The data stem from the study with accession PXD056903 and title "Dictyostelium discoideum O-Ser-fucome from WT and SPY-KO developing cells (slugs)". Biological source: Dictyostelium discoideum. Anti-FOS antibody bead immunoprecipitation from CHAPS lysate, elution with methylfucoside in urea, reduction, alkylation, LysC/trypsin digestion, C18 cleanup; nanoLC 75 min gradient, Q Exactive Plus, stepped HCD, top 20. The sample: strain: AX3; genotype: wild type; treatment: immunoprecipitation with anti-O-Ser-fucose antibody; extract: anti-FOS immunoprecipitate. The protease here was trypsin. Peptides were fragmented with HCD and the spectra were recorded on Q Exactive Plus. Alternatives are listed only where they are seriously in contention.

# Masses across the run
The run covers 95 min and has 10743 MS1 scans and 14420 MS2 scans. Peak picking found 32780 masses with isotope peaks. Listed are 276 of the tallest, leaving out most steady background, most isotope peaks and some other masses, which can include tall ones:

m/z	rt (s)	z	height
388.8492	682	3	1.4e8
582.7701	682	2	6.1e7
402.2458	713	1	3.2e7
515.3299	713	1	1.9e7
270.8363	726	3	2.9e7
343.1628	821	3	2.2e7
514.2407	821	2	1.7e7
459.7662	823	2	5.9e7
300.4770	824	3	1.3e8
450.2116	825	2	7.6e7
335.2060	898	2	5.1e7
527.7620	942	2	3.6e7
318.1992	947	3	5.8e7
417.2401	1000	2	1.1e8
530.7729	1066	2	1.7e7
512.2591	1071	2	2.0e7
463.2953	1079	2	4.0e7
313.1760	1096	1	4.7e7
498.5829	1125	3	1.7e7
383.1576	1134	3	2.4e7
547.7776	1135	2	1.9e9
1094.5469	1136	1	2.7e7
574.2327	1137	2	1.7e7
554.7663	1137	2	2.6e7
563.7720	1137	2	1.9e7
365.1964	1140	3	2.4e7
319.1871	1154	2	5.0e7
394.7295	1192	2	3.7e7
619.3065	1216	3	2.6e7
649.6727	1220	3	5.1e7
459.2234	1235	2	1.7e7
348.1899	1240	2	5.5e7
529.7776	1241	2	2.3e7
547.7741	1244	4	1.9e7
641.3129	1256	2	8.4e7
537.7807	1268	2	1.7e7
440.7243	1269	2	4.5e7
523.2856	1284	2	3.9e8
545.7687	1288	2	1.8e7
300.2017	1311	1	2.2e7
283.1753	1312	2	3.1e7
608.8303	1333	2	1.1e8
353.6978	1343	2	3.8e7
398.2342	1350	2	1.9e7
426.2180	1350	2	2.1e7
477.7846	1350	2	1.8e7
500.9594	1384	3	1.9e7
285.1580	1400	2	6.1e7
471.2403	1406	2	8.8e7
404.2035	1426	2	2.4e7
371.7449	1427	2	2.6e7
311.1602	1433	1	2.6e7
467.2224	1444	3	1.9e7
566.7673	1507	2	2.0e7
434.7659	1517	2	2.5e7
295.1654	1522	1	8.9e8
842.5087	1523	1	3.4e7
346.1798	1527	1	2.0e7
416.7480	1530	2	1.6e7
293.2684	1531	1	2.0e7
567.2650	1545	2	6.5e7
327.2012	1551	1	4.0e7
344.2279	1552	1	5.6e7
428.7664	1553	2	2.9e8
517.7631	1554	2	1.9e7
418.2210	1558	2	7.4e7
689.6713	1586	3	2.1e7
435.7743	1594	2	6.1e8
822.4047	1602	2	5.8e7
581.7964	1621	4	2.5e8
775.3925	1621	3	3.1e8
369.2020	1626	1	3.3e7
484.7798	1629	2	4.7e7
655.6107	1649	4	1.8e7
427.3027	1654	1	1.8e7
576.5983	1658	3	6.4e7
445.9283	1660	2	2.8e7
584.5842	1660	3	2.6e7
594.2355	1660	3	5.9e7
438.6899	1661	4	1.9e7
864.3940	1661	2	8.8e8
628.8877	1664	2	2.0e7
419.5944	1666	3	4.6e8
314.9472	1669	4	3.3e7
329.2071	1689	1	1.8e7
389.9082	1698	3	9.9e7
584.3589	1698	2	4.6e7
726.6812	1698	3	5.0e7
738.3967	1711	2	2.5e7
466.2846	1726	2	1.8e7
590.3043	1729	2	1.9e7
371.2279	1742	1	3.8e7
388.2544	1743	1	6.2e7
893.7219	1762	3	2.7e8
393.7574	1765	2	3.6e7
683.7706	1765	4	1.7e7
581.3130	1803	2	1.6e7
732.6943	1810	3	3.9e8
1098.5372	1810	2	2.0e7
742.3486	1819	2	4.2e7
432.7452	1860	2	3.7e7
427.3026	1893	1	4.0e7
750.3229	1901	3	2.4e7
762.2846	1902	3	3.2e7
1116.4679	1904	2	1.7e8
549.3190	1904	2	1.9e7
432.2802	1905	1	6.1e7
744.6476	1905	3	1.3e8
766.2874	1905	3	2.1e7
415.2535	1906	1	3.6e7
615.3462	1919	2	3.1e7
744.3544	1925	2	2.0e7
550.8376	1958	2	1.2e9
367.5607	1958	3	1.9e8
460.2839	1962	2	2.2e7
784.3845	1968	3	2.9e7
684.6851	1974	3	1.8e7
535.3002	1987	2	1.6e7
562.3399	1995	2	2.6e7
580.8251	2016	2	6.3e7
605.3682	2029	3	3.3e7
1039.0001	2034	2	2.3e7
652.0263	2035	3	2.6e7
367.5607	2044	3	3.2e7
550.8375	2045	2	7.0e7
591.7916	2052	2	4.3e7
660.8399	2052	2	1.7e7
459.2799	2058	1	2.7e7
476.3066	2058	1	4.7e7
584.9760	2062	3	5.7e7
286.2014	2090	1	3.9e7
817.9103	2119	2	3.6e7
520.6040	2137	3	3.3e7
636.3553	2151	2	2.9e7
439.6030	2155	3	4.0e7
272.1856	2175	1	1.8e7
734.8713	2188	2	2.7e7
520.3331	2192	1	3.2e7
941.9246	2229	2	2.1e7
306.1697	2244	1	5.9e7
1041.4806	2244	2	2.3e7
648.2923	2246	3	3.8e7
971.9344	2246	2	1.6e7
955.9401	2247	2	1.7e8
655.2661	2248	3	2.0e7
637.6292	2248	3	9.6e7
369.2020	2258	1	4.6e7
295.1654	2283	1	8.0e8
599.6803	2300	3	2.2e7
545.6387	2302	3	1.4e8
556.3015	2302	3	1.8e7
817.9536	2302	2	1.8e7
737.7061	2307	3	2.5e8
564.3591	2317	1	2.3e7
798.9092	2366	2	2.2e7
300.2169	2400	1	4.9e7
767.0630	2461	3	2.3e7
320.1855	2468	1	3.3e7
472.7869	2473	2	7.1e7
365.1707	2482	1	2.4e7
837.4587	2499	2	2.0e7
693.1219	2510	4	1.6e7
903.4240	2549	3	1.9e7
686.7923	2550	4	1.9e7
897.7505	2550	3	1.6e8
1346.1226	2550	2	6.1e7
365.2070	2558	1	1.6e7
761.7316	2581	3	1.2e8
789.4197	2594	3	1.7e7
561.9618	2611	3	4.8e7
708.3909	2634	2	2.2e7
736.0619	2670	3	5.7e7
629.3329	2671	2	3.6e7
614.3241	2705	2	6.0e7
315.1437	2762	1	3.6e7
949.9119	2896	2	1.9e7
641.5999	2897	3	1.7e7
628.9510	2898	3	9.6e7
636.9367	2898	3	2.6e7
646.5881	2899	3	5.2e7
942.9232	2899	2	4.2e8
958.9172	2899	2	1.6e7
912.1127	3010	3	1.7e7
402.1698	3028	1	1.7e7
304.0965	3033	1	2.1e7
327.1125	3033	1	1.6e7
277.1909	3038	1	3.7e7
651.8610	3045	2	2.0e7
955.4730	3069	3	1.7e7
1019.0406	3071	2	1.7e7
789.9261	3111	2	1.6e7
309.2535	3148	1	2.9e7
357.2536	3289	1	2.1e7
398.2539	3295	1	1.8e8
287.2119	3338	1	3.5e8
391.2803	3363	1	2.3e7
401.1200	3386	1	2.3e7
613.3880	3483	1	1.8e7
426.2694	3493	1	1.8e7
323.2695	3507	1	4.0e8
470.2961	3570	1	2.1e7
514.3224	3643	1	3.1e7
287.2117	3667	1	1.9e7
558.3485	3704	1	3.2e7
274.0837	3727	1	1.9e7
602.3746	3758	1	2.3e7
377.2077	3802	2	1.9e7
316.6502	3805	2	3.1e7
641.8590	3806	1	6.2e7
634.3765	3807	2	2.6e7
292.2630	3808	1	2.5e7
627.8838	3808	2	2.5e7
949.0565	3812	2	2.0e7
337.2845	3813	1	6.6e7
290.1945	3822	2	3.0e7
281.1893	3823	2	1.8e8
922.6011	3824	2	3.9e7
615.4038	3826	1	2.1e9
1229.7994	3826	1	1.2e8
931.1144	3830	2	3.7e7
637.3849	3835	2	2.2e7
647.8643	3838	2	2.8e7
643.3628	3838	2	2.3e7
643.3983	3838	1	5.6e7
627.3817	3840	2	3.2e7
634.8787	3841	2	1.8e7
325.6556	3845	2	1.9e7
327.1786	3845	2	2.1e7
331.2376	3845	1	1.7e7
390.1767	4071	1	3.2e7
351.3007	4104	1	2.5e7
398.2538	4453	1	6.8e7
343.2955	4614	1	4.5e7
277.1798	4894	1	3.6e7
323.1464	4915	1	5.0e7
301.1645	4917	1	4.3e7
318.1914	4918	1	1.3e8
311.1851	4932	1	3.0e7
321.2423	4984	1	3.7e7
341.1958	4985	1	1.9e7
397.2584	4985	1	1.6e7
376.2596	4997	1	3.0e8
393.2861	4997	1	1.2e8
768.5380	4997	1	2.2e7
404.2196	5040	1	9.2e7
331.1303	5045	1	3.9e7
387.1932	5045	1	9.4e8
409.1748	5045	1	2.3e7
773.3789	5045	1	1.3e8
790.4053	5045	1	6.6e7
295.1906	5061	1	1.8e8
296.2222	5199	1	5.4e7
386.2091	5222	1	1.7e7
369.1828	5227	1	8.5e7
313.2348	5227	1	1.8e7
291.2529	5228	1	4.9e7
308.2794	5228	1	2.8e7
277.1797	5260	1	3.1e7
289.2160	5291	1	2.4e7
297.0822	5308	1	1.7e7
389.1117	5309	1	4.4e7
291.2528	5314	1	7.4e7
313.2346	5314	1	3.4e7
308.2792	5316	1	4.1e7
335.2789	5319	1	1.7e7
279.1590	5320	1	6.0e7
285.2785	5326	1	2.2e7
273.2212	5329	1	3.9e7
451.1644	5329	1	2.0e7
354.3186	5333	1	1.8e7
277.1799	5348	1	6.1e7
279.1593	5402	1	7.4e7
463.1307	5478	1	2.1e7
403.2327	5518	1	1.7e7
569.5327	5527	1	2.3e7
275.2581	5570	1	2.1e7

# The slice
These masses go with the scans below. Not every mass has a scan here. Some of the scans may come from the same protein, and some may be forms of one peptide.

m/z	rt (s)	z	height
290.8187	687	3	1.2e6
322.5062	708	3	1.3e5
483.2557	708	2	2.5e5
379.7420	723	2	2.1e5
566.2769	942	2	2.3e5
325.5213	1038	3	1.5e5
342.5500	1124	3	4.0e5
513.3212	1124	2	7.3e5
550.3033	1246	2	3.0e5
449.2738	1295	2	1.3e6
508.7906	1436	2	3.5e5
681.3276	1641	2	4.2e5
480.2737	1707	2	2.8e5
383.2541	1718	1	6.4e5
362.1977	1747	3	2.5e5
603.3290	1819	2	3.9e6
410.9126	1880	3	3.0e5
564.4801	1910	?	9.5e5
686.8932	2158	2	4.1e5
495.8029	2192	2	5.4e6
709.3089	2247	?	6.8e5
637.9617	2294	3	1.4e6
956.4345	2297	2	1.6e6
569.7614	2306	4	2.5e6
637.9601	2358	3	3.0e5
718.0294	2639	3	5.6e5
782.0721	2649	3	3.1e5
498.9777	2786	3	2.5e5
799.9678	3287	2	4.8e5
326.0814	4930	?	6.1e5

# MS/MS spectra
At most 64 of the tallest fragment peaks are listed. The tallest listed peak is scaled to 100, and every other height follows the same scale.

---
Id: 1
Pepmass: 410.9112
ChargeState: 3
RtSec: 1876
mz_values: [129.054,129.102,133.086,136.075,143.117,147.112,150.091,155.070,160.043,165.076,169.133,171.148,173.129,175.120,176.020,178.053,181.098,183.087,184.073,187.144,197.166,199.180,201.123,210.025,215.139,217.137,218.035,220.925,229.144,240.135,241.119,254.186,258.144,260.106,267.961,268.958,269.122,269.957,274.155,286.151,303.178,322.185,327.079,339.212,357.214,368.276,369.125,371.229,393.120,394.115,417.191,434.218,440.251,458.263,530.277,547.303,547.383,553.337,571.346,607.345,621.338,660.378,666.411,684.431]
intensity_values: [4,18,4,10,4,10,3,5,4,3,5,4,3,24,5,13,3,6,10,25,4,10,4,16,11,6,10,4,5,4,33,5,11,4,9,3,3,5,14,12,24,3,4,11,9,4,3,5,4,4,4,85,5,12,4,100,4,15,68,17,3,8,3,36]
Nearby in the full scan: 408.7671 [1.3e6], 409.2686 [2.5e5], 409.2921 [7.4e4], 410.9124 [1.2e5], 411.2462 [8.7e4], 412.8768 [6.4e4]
Best candidate: KEVTLILMQR
Probability correct: 99%
Protein: Small ribosomal subunit protein eS4 (rps4, P51405)
Fragment assignments: 175.12 = y1, 303.18 = y2, 434.22 = y3, 547.30 = y4, 274.16 = y4++, 258.14 = b2, 357.21 = b3, 458.26 = b4, 571.35 = b5, 684.43 = b6, 286.15 = y2-NH3, 417.19 = y3-NH3, 530.28 = y4-NH3, 322.19 = y5-NH3++, 240.14 = b2-H2O, 241.12 = b2-NH3, 440.25 = b4-H2O, 553.34 = b5-H2O, 173.13 = internal VT-CO, 187.14 = internal TL-CO, 201.12 = internal VT, 215.14 = internal TL, 260.11 = internal MQ

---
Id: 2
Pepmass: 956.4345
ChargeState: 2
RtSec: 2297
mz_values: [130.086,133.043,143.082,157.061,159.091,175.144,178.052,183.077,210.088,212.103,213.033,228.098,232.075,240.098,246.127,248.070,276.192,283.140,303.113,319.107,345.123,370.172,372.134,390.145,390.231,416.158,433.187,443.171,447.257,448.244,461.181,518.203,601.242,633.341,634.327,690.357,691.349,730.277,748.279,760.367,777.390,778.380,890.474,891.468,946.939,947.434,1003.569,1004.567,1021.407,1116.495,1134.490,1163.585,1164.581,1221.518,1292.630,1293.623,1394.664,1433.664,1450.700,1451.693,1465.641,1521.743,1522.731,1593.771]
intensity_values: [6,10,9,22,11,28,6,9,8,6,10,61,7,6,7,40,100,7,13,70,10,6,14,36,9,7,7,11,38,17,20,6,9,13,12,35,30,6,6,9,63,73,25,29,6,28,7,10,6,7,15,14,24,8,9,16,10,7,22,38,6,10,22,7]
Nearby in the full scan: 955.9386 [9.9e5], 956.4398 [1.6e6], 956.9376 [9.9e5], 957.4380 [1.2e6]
Best candidate: not identified

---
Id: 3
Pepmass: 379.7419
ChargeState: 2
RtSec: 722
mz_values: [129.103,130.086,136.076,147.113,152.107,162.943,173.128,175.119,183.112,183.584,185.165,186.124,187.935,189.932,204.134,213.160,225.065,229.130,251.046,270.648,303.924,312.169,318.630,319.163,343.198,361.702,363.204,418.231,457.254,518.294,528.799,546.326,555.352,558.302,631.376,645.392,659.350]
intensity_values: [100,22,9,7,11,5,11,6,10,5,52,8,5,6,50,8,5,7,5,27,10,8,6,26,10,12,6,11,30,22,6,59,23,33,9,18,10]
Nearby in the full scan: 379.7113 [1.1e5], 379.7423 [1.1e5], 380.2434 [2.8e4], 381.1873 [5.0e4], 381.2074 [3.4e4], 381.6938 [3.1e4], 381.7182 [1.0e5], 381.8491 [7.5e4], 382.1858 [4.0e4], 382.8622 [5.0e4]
Best candidate: LVKVDGK
Probability correct: 99%
Protein: Small ribosomal subunit protein eS4 (rps4, P51405)
Fragment assignments: 147.11 = y1, 204.13 = y2, 319.16 = y3, 418.23 = y4, 546.33 = y5, 645.39 = y6, 213.16 = b2, 555.35 = b5, 129.10 = y1-H2O, 130.09 = y1-NH3, 186.12 = y2-H2O, 185.17 = a2, 343.20 = internal KVD

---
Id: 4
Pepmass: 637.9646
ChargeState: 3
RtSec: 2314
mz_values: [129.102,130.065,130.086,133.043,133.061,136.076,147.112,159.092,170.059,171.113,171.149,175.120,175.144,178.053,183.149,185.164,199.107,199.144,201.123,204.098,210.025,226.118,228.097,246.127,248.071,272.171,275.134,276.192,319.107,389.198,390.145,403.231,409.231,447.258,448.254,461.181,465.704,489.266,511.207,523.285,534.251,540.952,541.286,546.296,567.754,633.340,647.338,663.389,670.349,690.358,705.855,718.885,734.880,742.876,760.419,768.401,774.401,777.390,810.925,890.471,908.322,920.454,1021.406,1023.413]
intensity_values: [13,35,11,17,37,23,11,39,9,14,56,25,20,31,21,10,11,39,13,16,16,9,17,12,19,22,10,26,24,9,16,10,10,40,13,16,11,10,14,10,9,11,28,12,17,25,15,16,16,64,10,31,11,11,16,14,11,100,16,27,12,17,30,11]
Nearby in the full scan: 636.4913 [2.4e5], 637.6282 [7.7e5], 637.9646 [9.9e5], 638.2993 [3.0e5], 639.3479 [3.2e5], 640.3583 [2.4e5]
Best candidate: KDRDNYNNNSGGGGSSIR picked at isotope +1
Probability correct: 60%
Protein: mRNA cap guanine-N(7) methyltransferase (DDB_G0278479, Q54Y13), if the peptide is right
Fragment assignments: 175.12 = y1, 633.34 = y7, 690.36 = y8, 777.39 = y9, 389.20 = y9++, 567.75 = b9++, 226.12 = b2-H2O, 136.08 = Y immonium

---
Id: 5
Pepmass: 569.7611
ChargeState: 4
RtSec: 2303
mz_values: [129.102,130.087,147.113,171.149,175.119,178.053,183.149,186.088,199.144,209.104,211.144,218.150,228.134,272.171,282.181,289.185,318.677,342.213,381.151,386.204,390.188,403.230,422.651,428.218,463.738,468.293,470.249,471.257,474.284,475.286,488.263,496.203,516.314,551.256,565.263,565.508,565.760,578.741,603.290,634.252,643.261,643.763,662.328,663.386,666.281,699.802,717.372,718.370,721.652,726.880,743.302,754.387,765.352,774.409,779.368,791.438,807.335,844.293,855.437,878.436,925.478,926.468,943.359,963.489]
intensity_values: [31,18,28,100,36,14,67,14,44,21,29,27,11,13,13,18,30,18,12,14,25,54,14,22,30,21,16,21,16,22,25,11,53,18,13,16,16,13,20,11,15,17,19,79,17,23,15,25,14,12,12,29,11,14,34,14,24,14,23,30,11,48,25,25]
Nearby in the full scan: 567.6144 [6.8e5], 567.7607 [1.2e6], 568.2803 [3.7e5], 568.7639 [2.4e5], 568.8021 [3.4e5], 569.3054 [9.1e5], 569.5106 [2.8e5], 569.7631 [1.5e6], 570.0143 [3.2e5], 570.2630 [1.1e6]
Best candidate: none found

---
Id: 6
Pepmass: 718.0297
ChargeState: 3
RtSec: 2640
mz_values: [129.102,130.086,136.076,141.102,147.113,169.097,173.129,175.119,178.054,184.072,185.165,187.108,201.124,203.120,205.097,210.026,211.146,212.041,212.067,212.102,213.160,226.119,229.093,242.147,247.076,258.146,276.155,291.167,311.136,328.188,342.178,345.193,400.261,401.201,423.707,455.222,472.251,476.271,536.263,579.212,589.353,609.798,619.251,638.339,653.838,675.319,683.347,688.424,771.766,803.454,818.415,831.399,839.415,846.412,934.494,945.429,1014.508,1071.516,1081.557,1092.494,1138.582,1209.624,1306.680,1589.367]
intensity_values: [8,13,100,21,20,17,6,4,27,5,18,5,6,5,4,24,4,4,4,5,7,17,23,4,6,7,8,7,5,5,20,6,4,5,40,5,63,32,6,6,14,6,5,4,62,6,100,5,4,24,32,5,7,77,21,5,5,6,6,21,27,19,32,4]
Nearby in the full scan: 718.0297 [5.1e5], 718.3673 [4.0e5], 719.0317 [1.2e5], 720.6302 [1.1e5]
Best candidate: VRTDPNYPAGFMDVISIEK
Probability correct: 99%
Protein: Small ribosomal subunit protein eS4 (rps4, P51405)
Fragment assignments: 147.11 = y1, 276.16 = y2, 476.27 = y4, 589.35 = y5, 688.42 = y6, 803.45 = y7, 934.49 = y8, 1081.56 = y9, 1138.58 = y10, 1209.62 = y11, 1306.68 = y12, 653.84 = y12++, 472.25 = b4, 683.35 = b6, 342.18 = b6++, 846.41 = b7, 423.71 = b7++, 1014.51 = b9, 1071.52 = b10, 536.26 = b10++, 609.80 = b11++, 675.32 = b12++, 129.10 = y1-H2O, 130.09 = y1-NH3, 258.15 = y2-H2O, 455.22 = b4-NH3, 818.42 = a7, 141.10 = internal PA-CO, 169.10 = internal PA, 173.13 = internal IS-CO, 185.17 = internal VI-CO, 201.12 = internal IS, 205.10 = internal GF, 212.10 = internal PN, 213.16 = internal VI, 226.12 = internal PAG, 247.08 = internal MD, 328.19 = internal DVI, 619.25 = internal PAGFMD, 136.08 = Y immonium

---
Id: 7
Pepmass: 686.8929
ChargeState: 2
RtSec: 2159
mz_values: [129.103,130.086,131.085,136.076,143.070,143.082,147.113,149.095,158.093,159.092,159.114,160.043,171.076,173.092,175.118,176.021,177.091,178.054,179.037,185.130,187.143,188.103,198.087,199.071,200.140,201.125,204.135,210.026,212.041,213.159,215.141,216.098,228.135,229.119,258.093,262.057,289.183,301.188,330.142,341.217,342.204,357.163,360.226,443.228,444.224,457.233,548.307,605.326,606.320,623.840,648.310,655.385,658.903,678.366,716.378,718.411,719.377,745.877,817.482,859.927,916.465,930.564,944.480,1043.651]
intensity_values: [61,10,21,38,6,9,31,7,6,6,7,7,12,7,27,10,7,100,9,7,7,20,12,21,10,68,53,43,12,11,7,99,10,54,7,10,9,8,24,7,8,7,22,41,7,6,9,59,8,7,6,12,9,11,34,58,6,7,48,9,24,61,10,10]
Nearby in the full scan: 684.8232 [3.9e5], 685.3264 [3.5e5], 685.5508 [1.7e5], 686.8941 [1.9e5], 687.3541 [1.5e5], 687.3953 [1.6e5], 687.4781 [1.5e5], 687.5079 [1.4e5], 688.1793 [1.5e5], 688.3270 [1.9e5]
Best candidate: NTNILVLGSTGVGK
Probability correct: 99%
Protein: AAA ATPase domain-containing protein (DD8-14, Q58A41)
Fragment assignments: 147.11 = y1, 204.14 = y2, 360.23 = y4, 548.31 = y6, 605.33 = y7, 718.41 = y8, 817.48 = y9, 930.56 = y10, 1043.65 = y11, 216.10 = b2, 330.14 = b3, 443.23 = b4, 655.39 = b6, 129.10 = y1-H2O, 130.09 = y1-NH3, 198.09 = b2-H2O, 199.07 = b2-NH3, 188.10 = a2, 200.14 = internal NI-CO, 213.16 = internal LV, 228.14 = internal NI, 341.22 = internal NIL

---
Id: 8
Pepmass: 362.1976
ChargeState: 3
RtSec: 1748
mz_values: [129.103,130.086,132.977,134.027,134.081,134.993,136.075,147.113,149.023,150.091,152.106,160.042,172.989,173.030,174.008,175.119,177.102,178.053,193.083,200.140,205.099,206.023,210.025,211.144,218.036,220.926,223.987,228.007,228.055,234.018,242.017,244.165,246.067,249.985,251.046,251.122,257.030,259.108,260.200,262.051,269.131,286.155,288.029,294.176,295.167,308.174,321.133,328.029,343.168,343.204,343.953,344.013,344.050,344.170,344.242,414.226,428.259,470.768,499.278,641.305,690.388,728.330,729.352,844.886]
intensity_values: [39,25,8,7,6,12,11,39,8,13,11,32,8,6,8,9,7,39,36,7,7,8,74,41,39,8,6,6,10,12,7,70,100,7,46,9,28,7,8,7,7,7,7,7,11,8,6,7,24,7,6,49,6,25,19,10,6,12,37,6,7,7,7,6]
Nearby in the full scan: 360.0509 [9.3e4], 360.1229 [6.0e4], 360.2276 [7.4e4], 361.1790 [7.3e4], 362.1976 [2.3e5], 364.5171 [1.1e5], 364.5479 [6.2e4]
Best candidate: SGLHGFEIPK
Probability correct: 95%
Protein: Fatty acyl-CoA synthetase B (fcsB, Q1ZXQ4)
Fragment assignments: 147.11 = y1, 244.17 = y2, 690.39 = y6, 414.23 = y7++, 470.77 = y8++, 499.28 = y9++, 728.33 = b7, 129.10 = y1-H2O, 130.09 = y1-NH3

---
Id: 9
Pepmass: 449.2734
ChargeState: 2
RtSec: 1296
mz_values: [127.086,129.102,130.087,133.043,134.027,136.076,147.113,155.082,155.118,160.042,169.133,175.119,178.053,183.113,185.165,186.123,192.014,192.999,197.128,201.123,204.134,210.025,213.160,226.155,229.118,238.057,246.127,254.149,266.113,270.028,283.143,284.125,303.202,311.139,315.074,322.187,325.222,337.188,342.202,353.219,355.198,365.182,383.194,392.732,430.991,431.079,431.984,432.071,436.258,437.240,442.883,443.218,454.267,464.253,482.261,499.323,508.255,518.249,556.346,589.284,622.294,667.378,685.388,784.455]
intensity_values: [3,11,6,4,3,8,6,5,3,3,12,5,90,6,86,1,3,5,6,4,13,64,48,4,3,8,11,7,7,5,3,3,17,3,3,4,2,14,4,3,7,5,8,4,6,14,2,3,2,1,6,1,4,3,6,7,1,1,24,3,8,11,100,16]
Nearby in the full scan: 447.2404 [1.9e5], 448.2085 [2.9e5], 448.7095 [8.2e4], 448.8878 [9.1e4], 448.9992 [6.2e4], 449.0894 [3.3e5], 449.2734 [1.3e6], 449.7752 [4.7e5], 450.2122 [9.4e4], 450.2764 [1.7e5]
Best candidate: IVEGPVVGK
Probability correct: 99%
Protein: Translocon-associated protein subunit beta (ssr2, Q54VI6)
Fragment assignments: 147.11 = y1, 204.13 = y2, 303.20 = y3, 499.32 = y5, 556.35 = y6, 685.39 = y7, 784.46 = y8, 392.73 = y8++, 213.16 = b2, 342.20 = b3, 129.10 = y1-H2O, 130.09 = y1-NH3, 186.12 = y2-H2O, 667.38 = y7-H2O, 185.17 = a2, 127.09 = internal GP-CO, 155.08 = internal GP, 169.13 = internal PV-CO, 197.13 = internal PV, 201.12 = internal VE-CO, 229.12 = internal VE, 254.15 = internal GPV, 266.11 = internal EGP-H2O, 284.13 = internal EGP, 353.22 = internal GPVV, 383.19 = internal VEGP

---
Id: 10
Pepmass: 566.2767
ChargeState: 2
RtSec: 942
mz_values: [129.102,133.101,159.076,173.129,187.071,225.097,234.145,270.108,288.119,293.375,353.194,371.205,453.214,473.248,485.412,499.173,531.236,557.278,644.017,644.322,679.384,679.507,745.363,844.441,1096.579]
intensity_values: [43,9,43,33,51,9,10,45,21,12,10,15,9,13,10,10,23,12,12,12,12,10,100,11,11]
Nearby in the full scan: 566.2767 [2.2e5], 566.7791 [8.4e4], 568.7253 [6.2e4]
Best candidate: DATVTIC(cam)HSK
Probability correct: 99%
Protein: Methenyl tetrahydrofolate cyclohydrolase / NADP-dependent methylene H4F dehydrogenase (DDB_G0283121, Q54RI8)
Fragment assignments: 234.15 = y2, 371.21 = y3, 531.24 = y4, 644.32 = y5, 745.36 = y6, 844.44 = y7, 473.25 = y8++, 187.07 = b2, 288.12 = b3, 129.10 = y1-H2O, 353.19 = y3-H2O, 270.11 = b3-H2O, 159.08 = a2, 557.28 = p-H2O++, 225.10 = internal HS

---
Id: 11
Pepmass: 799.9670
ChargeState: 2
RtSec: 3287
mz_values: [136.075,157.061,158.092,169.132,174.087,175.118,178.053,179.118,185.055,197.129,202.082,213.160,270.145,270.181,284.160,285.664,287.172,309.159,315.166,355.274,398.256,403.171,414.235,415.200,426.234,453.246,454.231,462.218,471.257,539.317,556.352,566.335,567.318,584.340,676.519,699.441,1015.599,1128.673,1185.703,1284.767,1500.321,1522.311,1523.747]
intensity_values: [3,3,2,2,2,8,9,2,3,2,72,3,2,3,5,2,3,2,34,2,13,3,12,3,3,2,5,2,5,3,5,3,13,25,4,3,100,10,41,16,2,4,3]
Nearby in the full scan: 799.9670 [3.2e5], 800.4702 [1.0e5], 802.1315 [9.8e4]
Best candidate: SNIVGLPVSMLLLSR
Probability correct: 90%
Protein: Methenyl tetrahydrofolate cyclohydrolase / NADP-dependent methylene H4F dehydrogenase (DDB_G0283121, Q54RI8)
Fragment assignments: 175.12 = y1, 1015.60 = y9, 1128.67 = y10, 1185.70 = y11, 1284.77 = y12, 699.44 = y13++, 202.08 = b2, 315.17 = b3, 414.24 = b4, 471.26 = b5, 584.34 = b6, 158.09 = y1-NH3, 185.06 = b2-NH3, 453.25 = b5-H2O, 454.23 = b5-NH3, 566.34 = b6-H2O, 567.32 = b6-NH3, 174.09 = a2, 287.17 = a3, 169.13 = internal PV-CO, 197.13 = internal PV, 213.16 = internal IV, 270.18 = internal IVG, 284.16 = internal PVS, 415.20 = internal PVSM

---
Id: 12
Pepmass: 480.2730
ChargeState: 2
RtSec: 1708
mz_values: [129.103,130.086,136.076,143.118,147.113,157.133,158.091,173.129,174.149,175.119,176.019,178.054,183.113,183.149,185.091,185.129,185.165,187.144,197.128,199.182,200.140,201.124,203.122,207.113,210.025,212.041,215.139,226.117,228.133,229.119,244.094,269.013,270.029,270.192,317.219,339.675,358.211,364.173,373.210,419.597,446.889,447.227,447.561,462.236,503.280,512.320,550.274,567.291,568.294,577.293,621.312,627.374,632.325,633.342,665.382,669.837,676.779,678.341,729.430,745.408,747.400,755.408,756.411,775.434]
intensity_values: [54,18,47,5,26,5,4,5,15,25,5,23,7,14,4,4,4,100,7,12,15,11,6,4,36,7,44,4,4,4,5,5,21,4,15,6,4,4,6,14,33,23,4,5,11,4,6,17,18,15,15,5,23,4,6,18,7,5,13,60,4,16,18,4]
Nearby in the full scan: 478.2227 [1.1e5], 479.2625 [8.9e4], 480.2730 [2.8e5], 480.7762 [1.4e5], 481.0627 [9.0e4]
Best candidate: TLIEADGLK
Probability correct: 80%
Protein: Methionine aminopeptidase 2 (metap2, Q55C21), if the peptide is right
Fragment assignments: 147.11 = y1, 317.22 = y3, 503.28 = y5, 632.33 = y6, 745.41 = y7, 373.21 = y7++, 215.14 = b2, 129.10 = y1-H2O, 130.09 = y1-NH3, 197.13 = b2-H2O, 187.14 = a2, 244.09 = internal ADG

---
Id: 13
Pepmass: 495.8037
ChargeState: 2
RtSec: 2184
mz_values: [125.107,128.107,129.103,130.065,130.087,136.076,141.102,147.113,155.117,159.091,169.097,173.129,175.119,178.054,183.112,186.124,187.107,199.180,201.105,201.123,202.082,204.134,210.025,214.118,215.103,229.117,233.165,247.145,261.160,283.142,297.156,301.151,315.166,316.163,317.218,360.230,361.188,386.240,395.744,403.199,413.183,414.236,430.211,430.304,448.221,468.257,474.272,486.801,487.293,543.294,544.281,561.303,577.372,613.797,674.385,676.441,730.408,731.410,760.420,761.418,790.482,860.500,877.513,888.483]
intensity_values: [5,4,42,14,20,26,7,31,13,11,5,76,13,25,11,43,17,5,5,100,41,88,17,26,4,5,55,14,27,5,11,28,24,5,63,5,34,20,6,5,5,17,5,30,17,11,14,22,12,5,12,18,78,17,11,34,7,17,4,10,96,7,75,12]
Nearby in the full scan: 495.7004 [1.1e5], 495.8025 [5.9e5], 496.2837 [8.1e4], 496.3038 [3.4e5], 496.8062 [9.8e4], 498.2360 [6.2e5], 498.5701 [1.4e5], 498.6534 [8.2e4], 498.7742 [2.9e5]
Best candidate: LSNVFIIGK
Probability correct: 99%
Protein: Small ribosomal subunit protein eS4 (rps4, P51405)
Fragment assignments: 147.11 = y1, 204.13 = y2, 317.22 = y3, 430.30 = y4, 577.37 = y5, 676.44 = y6, 790.48 = y7, 395.74 = y7++, 877.51 = y8, 201.12 = b2, 315.17 = b3, 414.24 = b4, 561.30 = b5, 674.39 = b6, 129.10 = y1-H2O, 130.09 = y1-NH3, 186.12 = y2-H2O, 187.11 = y2-NH3, 183.11 = b2-H2O, 297.16 = b3-H2O, 543.29 = b5-H2O, 544.28 = b5-NH3, 173.13 = a2, 386.24 = a4, 486.80 = p-H2O++, 487.29 = p-NH3++, 202.08 = internal SN, 214.12 = internal NV, 233.17 = internal FI-CO, 247.15 = internal VF, 261.16 = internal FI, 283.14 = internal SNV-H2O, 301.15 = internal SNV, 360.23 = internal VFI, 361.19 = internal NVF, 448.22 = internal SNVF, 474.27 = internal NVFI

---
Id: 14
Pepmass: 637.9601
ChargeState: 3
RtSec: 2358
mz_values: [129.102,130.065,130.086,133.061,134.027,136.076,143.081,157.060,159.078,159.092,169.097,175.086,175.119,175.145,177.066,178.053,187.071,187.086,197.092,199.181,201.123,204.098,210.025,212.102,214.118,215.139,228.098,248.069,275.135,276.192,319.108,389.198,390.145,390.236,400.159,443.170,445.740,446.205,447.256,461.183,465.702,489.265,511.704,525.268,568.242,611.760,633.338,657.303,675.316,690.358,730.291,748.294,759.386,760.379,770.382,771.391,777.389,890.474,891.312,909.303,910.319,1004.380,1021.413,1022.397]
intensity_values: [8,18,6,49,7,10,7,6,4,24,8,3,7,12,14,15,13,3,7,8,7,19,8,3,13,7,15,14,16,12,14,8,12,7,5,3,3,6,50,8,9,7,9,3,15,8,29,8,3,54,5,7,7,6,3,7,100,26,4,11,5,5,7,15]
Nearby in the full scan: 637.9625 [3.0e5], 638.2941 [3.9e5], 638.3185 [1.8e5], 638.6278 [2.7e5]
Best candidate: KDRDNYNNN(deam)SGGGGSSIR
Probability correct: 20%
Other possibilities: KDRDNYN(deam)NNSGGGGSSIR - 15%; KDRDN(deam)YNNNSGGGGSSIR - 15%; KDRDNYNN(deam)NSGGGGSSIR - 5%
Protein: mRNA cap guanine-N(7) methyltransferase (DDB_G0278479, Q54Y13), if the peptide is right
Fragment assignments for the first candidate: 175.12 = y1, 633.34 = y7, 690.36 = y8, 777.39 = y9, 389.20 = y9++, 568.24 = b9++, 611.76 = b10++, 759.39 = y9-H2O, 136.08 = Y immonium

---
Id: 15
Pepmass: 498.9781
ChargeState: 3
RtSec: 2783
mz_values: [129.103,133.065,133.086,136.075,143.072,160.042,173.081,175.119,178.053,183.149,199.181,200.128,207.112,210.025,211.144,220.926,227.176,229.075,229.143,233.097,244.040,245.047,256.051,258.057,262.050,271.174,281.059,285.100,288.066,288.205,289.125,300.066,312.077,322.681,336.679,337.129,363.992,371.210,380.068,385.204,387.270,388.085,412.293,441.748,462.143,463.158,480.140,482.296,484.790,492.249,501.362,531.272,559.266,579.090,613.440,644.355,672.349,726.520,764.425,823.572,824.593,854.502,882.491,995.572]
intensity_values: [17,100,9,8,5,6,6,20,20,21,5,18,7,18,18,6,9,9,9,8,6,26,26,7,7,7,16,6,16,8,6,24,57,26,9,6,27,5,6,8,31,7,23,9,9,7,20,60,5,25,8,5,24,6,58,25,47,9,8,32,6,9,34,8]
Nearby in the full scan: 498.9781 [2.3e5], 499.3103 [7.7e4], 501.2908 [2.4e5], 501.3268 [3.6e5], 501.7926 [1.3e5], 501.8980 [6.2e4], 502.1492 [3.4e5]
Best candidate: LREC(cam)LPLILVLR
Probability correct: 99%
Protein: Small ribosomal subunit protein eS4 (rps4, P51405)
Fragment assignments: 175.12 = y1, 288.21 = y2, 387.27 = y3, 613.44 = y5, 726.52 = y6, 823.57 = y7, 412.29 = y7++, 559.27 = b4, 672.35 = b5, 336.68 = b5++, 385.20 = b6++, 882.49 = b7, 441.75 = b7++, 995.57 = b8, 271.17 = y2-NH3, 531.27 = a4, 644.36 = a5

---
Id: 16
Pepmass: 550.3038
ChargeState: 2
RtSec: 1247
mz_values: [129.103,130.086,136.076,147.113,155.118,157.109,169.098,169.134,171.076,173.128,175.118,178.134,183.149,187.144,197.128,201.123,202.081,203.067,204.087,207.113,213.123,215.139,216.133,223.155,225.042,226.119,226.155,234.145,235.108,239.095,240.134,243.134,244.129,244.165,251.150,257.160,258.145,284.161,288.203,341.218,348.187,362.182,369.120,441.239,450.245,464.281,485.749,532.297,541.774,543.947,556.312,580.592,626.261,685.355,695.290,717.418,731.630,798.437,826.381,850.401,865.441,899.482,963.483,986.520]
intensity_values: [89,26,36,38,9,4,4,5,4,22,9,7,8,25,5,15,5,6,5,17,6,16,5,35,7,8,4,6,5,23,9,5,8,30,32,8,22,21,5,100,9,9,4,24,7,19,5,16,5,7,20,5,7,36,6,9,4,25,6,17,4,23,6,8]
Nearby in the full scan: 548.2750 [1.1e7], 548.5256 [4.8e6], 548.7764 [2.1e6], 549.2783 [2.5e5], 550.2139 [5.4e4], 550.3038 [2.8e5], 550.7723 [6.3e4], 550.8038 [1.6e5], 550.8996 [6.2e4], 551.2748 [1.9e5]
Best candidate: LSTLESQPPK
Probability correct: 99%
Protein: FK506-binding protein 5 (fkbp5, Q54G21)
Fragment assignments: 147.11 = y1, 244.17 = y2, 341.22 = y3, 556.31 = y5, 685.36 = y6, 798.44 = y7, 899.48 = y8, 450.25 = y8++, 986.52 = y9, 201.12 = b2, 129.10 = y1-H2O, 130.09 = y1-NH3, 226.16 = y2-H2O, 441.24 = y8-H2O++, 284.16 = b3-H2O, 173.13 = a2, 187.14 = internal TL-CO, 197.13 = internal TL-H2O, 215.14 = internal TL, 226.12 = internal QP, 243.13 = internal LE
Probable co-eluting peptide: HLEMDSIQK (2+), giving 251.15 = b2, 626.26 = b5, 826.38 = b7, 850.40 = y7, 963.48 = y8

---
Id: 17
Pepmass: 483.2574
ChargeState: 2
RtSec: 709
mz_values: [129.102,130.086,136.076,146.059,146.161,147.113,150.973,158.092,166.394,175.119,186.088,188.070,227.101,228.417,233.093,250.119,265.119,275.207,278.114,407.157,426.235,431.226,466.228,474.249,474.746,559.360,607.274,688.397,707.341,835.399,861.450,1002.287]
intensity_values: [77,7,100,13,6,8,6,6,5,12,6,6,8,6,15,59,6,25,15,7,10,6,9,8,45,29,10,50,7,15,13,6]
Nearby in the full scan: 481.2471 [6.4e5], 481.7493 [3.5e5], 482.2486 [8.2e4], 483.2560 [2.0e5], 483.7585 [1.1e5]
Best candidate: NYENGIKK
Probability correct: 85%
Protein: Translocon-associated protein subunit beta (ssr2, Q54VI6)
Fragment assignments: 147.11 = y1, 275.21 = y2, 559.36 = y5, 688.40 = y6, 426.24 = y7++, 278.11 = b2, 407.16 = b3, 129.10 = y1-H2O, 130.09 = y1-NH3, 250.12 = a2, 474.25 = p-H2O++, 474.75 = p-NH3++, 136.08 = Y immonium

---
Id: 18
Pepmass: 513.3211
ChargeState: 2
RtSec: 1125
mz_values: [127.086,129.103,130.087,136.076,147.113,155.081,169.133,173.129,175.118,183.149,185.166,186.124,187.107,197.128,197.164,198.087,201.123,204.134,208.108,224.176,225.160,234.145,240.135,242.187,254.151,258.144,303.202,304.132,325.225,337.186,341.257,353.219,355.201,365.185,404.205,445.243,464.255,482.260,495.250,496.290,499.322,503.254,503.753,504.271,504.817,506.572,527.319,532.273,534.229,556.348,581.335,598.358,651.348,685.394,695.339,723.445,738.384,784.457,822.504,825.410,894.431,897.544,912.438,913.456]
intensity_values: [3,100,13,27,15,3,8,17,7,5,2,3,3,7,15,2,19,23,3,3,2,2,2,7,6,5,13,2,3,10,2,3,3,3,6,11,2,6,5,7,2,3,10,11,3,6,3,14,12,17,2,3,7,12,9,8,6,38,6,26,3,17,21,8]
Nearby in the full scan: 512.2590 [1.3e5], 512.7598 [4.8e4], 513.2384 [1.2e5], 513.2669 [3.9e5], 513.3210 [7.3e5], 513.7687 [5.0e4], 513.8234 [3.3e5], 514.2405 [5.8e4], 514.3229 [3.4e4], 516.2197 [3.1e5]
Relative to scan 9, the neutral mass is about 128.10 Da heavier. Recurring here: scan 9's y1, y2, y3, y5, y6, y7 and y8. Moved by the same mass: that scan's b2 to 341.26 (b3 here).
Best candidate: KIVEGPVVGK
Probability correct: 99%
Protein: Translocon-associated protein subunit beta (ssr2, Q54VI6)
Fragment assignments: 147.11 = y1, 204.13 = y2, 303.20 = y3, 499.32 = y5, 556.35 = y6, 685.39 = y7, 784.46 = y8, 897.54 = y9, 242.19 = b2, 341.26 = b3, 527.32 = b5, 723.45 = b7, 822.50 = b8, 129.10 = y1-H2O, 130.09 = y1-NH3, 186.12 = y2-H2O, 187.11 = y2-NH3, 224.18 = b2-H2O, 225.16 = b2-NH3, 353.22 = b7-H2O++, 504.82 = p-NH3++, 254.15 = internal GPV

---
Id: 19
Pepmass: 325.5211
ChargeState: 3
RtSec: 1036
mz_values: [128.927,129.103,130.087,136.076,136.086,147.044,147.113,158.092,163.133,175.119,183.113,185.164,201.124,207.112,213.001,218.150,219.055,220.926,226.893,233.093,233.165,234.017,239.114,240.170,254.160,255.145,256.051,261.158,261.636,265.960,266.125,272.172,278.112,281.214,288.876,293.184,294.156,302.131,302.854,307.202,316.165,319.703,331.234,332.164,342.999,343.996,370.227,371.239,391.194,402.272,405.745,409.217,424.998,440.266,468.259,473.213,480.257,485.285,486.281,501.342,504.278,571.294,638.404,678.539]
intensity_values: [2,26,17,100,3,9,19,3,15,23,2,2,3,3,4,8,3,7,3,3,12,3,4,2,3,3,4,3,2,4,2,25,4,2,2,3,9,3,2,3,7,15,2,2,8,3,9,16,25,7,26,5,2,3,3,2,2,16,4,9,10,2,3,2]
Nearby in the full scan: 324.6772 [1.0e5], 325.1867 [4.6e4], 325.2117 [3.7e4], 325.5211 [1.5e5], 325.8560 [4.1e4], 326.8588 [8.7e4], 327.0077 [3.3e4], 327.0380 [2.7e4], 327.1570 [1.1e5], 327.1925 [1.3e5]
Best candidate: YATHVAIAK picked at isotope +1
Probability correct: 99%
Protein: FK506-binding protein 5 (fkbp5, Q54G21)
Fragment assignments: 147.11 = y1, 218.15 = y2, 331.23 = y3, 402.27 = y4, 501.34 = y5, 638.40 = y6, 319.70 = y6++, 370.23 = y7++, 405.75 = y8++, 473.21 = b4, 129.10 = y1-H2O, 130.09 = y1-NH3, 201.12 = y2-NH3, 207.11 = a2, 239.11 = internal TH, 409.22 = internal ATHV, 136.08 = Y immonium

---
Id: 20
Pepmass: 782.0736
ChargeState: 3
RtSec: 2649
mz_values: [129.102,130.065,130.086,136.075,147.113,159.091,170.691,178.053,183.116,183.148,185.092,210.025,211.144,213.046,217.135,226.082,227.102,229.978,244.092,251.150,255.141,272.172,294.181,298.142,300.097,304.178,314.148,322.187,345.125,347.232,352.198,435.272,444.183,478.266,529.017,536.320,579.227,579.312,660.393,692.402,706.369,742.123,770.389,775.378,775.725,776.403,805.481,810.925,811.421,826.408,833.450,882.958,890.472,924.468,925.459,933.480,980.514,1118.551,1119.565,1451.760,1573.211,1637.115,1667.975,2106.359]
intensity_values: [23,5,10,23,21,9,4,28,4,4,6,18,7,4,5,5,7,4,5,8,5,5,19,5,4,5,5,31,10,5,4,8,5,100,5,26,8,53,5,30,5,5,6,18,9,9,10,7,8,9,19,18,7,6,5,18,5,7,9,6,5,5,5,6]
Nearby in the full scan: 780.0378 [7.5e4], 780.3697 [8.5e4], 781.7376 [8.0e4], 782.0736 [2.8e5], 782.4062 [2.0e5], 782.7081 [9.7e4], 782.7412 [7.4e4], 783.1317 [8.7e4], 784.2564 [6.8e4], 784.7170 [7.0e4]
Best candidate: AIHLTPEAFSDQNNLLTPSFK picked at isotope +1
Probability correct: 99%
Protein: Fatty acyl-CoA synthetase B (fcsB, Q1ZXQ4)
Fragment assignments: 147.11 = y1, 294.18 = y2, 478.27 = y4, 579.31 = y5, 692.40 = y6, 805.48 = y7, 322.19 = b3, 435.27 = b4, 536.32 = b5, 833.45 = b8, 980.51 = b9, 826.41 = b15++, 882.96 = b16++, 933.48 = b17++, 129.10 = y1-H2O, 130.09 = y1-NH3, 304.18 = b3-H2O, 924.47 = b17-H2O++, 185.09 = internal PS, 227.10 = internal PE, 244.09 = internal DQ, 251.15 = internal IH, 298.14 = internal PEA, 352.20 = internal HLT

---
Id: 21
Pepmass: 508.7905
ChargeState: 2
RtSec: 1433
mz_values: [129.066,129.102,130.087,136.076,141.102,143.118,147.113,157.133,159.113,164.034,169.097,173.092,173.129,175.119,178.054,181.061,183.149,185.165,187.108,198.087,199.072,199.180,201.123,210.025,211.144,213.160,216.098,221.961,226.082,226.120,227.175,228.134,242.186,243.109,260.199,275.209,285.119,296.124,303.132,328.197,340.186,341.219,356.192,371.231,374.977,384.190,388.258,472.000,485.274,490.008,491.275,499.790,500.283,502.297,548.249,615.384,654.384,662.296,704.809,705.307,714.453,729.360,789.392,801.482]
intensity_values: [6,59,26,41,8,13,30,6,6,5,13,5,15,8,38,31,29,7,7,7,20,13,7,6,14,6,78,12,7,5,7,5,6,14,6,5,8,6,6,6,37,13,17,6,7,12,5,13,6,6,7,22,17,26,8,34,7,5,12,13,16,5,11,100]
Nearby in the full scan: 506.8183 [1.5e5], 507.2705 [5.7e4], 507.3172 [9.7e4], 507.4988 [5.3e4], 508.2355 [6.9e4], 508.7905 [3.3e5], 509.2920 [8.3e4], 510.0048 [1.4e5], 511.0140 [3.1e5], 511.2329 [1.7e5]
Best candidate: SQSVINQLK
Probability correct: 99%
Protein: FK506-binding protein 5 (fkbp5, Q54G21)
Fragment assignments: 147.11 = y1, 260.20 = y2, 388.26 = y3, 502.30 = y4, 615.38 = y5, 714.45 = y6, 801.48 = y7, 216.10 = b2, 303.13 = b3, 129.10 = y1-H2O, 130.09 = y1-NH3, 242.19 = y2-H2O, 371.23 = y3-NH3, 485.27 = y4-NH3, 198.09 = b2-H2O, 199.07 = b2-NH3, 285.12 = b3-H2O, 384.19 = b4-H2O, 499.79 = p-H2O++, 500.28 = p-NH3++, 159.11 = internal SV-CO, 169.10 = internal SV-H2O, 185.17 = internal VI-CO, 187.11 = internal SV, 213.16 = internal VI, 228.13 = internal IN, 243.11 = internal NQ, 356.19 = internal INQ

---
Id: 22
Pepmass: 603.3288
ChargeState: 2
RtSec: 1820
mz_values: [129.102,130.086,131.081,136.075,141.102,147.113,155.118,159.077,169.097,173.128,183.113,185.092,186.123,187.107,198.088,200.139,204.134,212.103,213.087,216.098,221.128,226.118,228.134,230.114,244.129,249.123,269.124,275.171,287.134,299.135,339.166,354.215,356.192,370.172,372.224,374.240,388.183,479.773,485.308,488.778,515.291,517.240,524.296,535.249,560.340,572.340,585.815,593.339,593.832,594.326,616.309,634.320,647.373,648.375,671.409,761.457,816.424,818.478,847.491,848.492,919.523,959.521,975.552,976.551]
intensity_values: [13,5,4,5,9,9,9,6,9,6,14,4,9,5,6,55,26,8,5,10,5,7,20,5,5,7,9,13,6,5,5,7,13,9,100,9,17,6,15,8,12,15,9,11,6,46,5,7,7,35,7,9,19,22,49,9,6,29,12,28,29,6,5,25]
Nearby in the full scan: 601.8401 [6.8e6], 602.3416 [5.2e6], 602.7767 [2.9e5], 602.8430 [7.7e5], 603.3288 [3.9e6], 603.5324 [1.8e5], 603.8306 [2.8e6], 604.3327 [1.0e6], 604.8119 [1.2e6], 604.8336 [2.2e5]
Best candidate: ASQTFVSLPAGK
Probability correct: 99%
Protein: Small ribosomal subunit protein eS4 (rps4, P51405)
Fragment assignments: 147.11 = y1, 204.13 = y2, 275.17 = y3, 372.22 = y4, 485.31 = y5, 572.34 = y6, 671.41 = y7, 818.48 = y8, 919.52 = y9, 524.30 = y10++, 159.08 = b2, 287.13 = b3, 388.18 = b4, 535.25 = b5, 634.32 = b6, 129.10 = y1-H2O, 130.09 = y1-NH3, 186.12 = y2-H2O, 187.11 = y2-NH3, 354.22 = y4-H2O, 515.29 = y10-H2O++, 269.12 = b3-H2O, 370.17 = b4-H2O, 517.24 = b5-H2O, 616.31 = b6-H2O, 816.42 = b8-H2O, 131.08 = a2, 594.33 = p-H2O++, 141.10 = internal PA-CO, 169.10 = internal PA, 198.09 = internal SQ-H2O, 212.10 = internal QT-H2O, 216.10 = internal SQ, 221.13 = internal TF-CO, 226.12 = internal PAG, 230.11 = internal QT, 249.12 = internal TF
Probable co-eluting peptide: NLQSISSVNLK (2+), giving 228.13 = b2, 356.19 = b3, 374.24 = y3, 560.34 = y5, 647.37 = y6, 847.49 = y8, 975.55 = y9

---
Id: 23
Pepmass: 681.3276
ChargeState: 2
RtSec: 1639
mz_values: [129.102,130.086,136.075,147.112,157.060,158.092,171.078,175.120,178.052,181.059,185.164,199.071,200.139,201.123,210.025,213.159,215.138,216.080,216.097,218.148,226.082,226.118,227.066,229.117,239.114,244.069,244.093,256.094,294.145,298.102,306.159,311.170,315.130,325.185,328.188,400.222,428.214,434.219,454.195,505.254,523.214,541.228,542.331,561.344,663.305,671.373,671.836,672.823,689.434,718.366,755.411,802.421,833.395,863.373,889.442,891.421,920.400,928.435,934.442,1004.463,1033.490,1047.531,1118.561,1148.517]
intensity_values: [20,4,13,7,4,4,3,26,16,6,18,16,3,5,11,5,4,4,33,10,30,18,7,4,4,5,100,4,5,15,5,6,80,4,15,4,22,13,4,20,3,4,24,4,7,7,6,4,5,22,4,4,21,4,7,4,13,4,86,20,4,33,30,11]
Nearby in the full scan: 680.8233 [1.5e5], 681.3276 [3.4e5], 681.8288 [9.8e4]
Best candidate: NEAITDNVAQMR
Probability correct: 99%
Protein: FK506-binding protein 5 (fkbp5, Q54G21)
Fragment assignments: 175.12 = y1, 306.16 = y2, 434.22 = y3, 505.25 = y4, 718.37 = y6, 833.40 = y7, 934.44 = y8, 1047.53 = y9, 1118.56 = y10, 244.09 = b2, 315.13 = b3, 428.21 = b4, 928.44 = b9, 158.09 = y1-NH3, 226.08 = b2-H2O, 227.07 = b2-NH3, 298.10 = b3-NH3, 216.10 = a2, 400.22 = a4, 215.14 = internal IT

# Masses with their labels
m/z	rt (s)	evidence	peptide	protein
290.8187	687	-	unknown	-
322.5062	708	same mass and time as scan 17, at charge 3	NYENGIKK	ssr2
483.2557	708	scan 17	NYENGIKK	ssr2
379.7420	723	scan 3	LVKVDGK	rps4
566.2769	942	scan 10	DATVTIC(cam)HSK	Methenyl tetrahydrofolate cyclohydrolase / NADP-dependent methylene H4F dehydrogenase (Q54RI8)
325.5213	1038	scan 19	YATHVAIAK picked at isotope +1	fkbp5
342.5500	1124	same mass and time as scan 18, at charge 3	KIVEGPVVGK	ssr2
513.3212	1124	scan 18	KIVEGPVVGK	ssr2
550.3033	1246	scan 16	LSTLESQPPK	fkbp5
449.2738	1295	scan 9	IVEGPVVGK	ssr2
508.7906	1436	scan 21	SQSVINQLK	fkbp5
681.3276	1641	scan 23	NEAITDNVAQMR	fkbp5
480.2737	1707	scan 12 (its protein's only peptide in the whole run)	TLIEADGLK (uncertain)	metap2, if the peptide is right (rests on one peptide)
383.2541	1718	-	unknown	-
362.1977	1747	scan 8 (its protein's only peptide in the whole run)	SGLHGFEIPK	fcsB (rests on one peptide)
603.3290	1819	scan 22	ASQTFVSLPAGK	rps4
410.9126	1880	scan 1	KEVTLILMQR	rps4
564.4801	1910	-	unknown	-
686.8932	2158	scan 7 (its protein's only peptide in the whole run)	NTNILVLGSTGVGK	DD8-14 (rests on one peptide)
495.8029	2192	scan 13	LSNVFIIGK	rps4
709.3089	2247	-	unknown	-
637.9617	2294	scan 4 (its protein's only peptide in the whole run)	KDRDNYNNNSGGGGSSIR picked at isotope +1 (uncertain)	mRNA cap guanine-N(7) methyltransferase (Q54Y13), if the peptide is right (rests on one peptide)
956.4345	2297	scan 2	unknown	-
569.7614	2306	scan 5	unknown	-
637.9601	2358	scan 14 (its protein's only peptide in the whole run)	KDRDNYNNN(deam)SGGGGSSIR (only a guess)	mRNA cap guanine-N(7) methyltransferase (Q54Y13), if the peptide is right (rests on one peptide)
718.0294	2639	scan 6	VRTDPNYPAGFMDVISIEK	rps4
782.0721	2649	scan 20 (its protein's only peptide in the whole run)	AIHLTPEAFSDQNNLLTPSFK picked at isotope +1	fcsB (rests on one peptide)
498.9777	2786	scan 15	LREC(cam)LPLILVLR	rps4
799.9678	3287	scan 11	SNIVGLPVSMLLLSR	Methenyl tetrahydrofolate cyclohydrolase / NADP-dependent methylene H4F dehydrogenase (Q54RI8)
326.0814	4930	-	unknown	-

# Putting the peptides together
- Scans 1, 3, 6, 13, 15 and 22: 6 peptides of Small ribosomal subunit protein eS4 (rps4, P51405). These scans cover residues 38-49, 59-94 and 222-242 of its 267 residues.
- Scans 8 and 20: 2 peptides of Fatty acyl-CoA synthetase B (fcsB, Q1ZXQ4). These scans cover residues 621-651 of its 673 residues.
- Scans 9, 17 and 18: 3 peptides of Translocon-associated protein subunit beta (ssr2, Q54VI6). These scans cover residues 31-40 and 177-184 of its 184 residues.
- Scans 10 and 11: 2 peptides of Methenyl tetrahydrofolate cyclohydrolase / NADP-dependent methylene H4F dehydrogenase (DDB_G0283121, Q54RI8). These scans cover residues 175-199 of its 292 residues.
- Scans 16, 19, 21 and 23: 4 peptides of FK506-binding protein 5 (fkbp5, Q54G21). These scans cover residues 144-152, 661-672, 699-707 and 955-964 of its 1622 residues.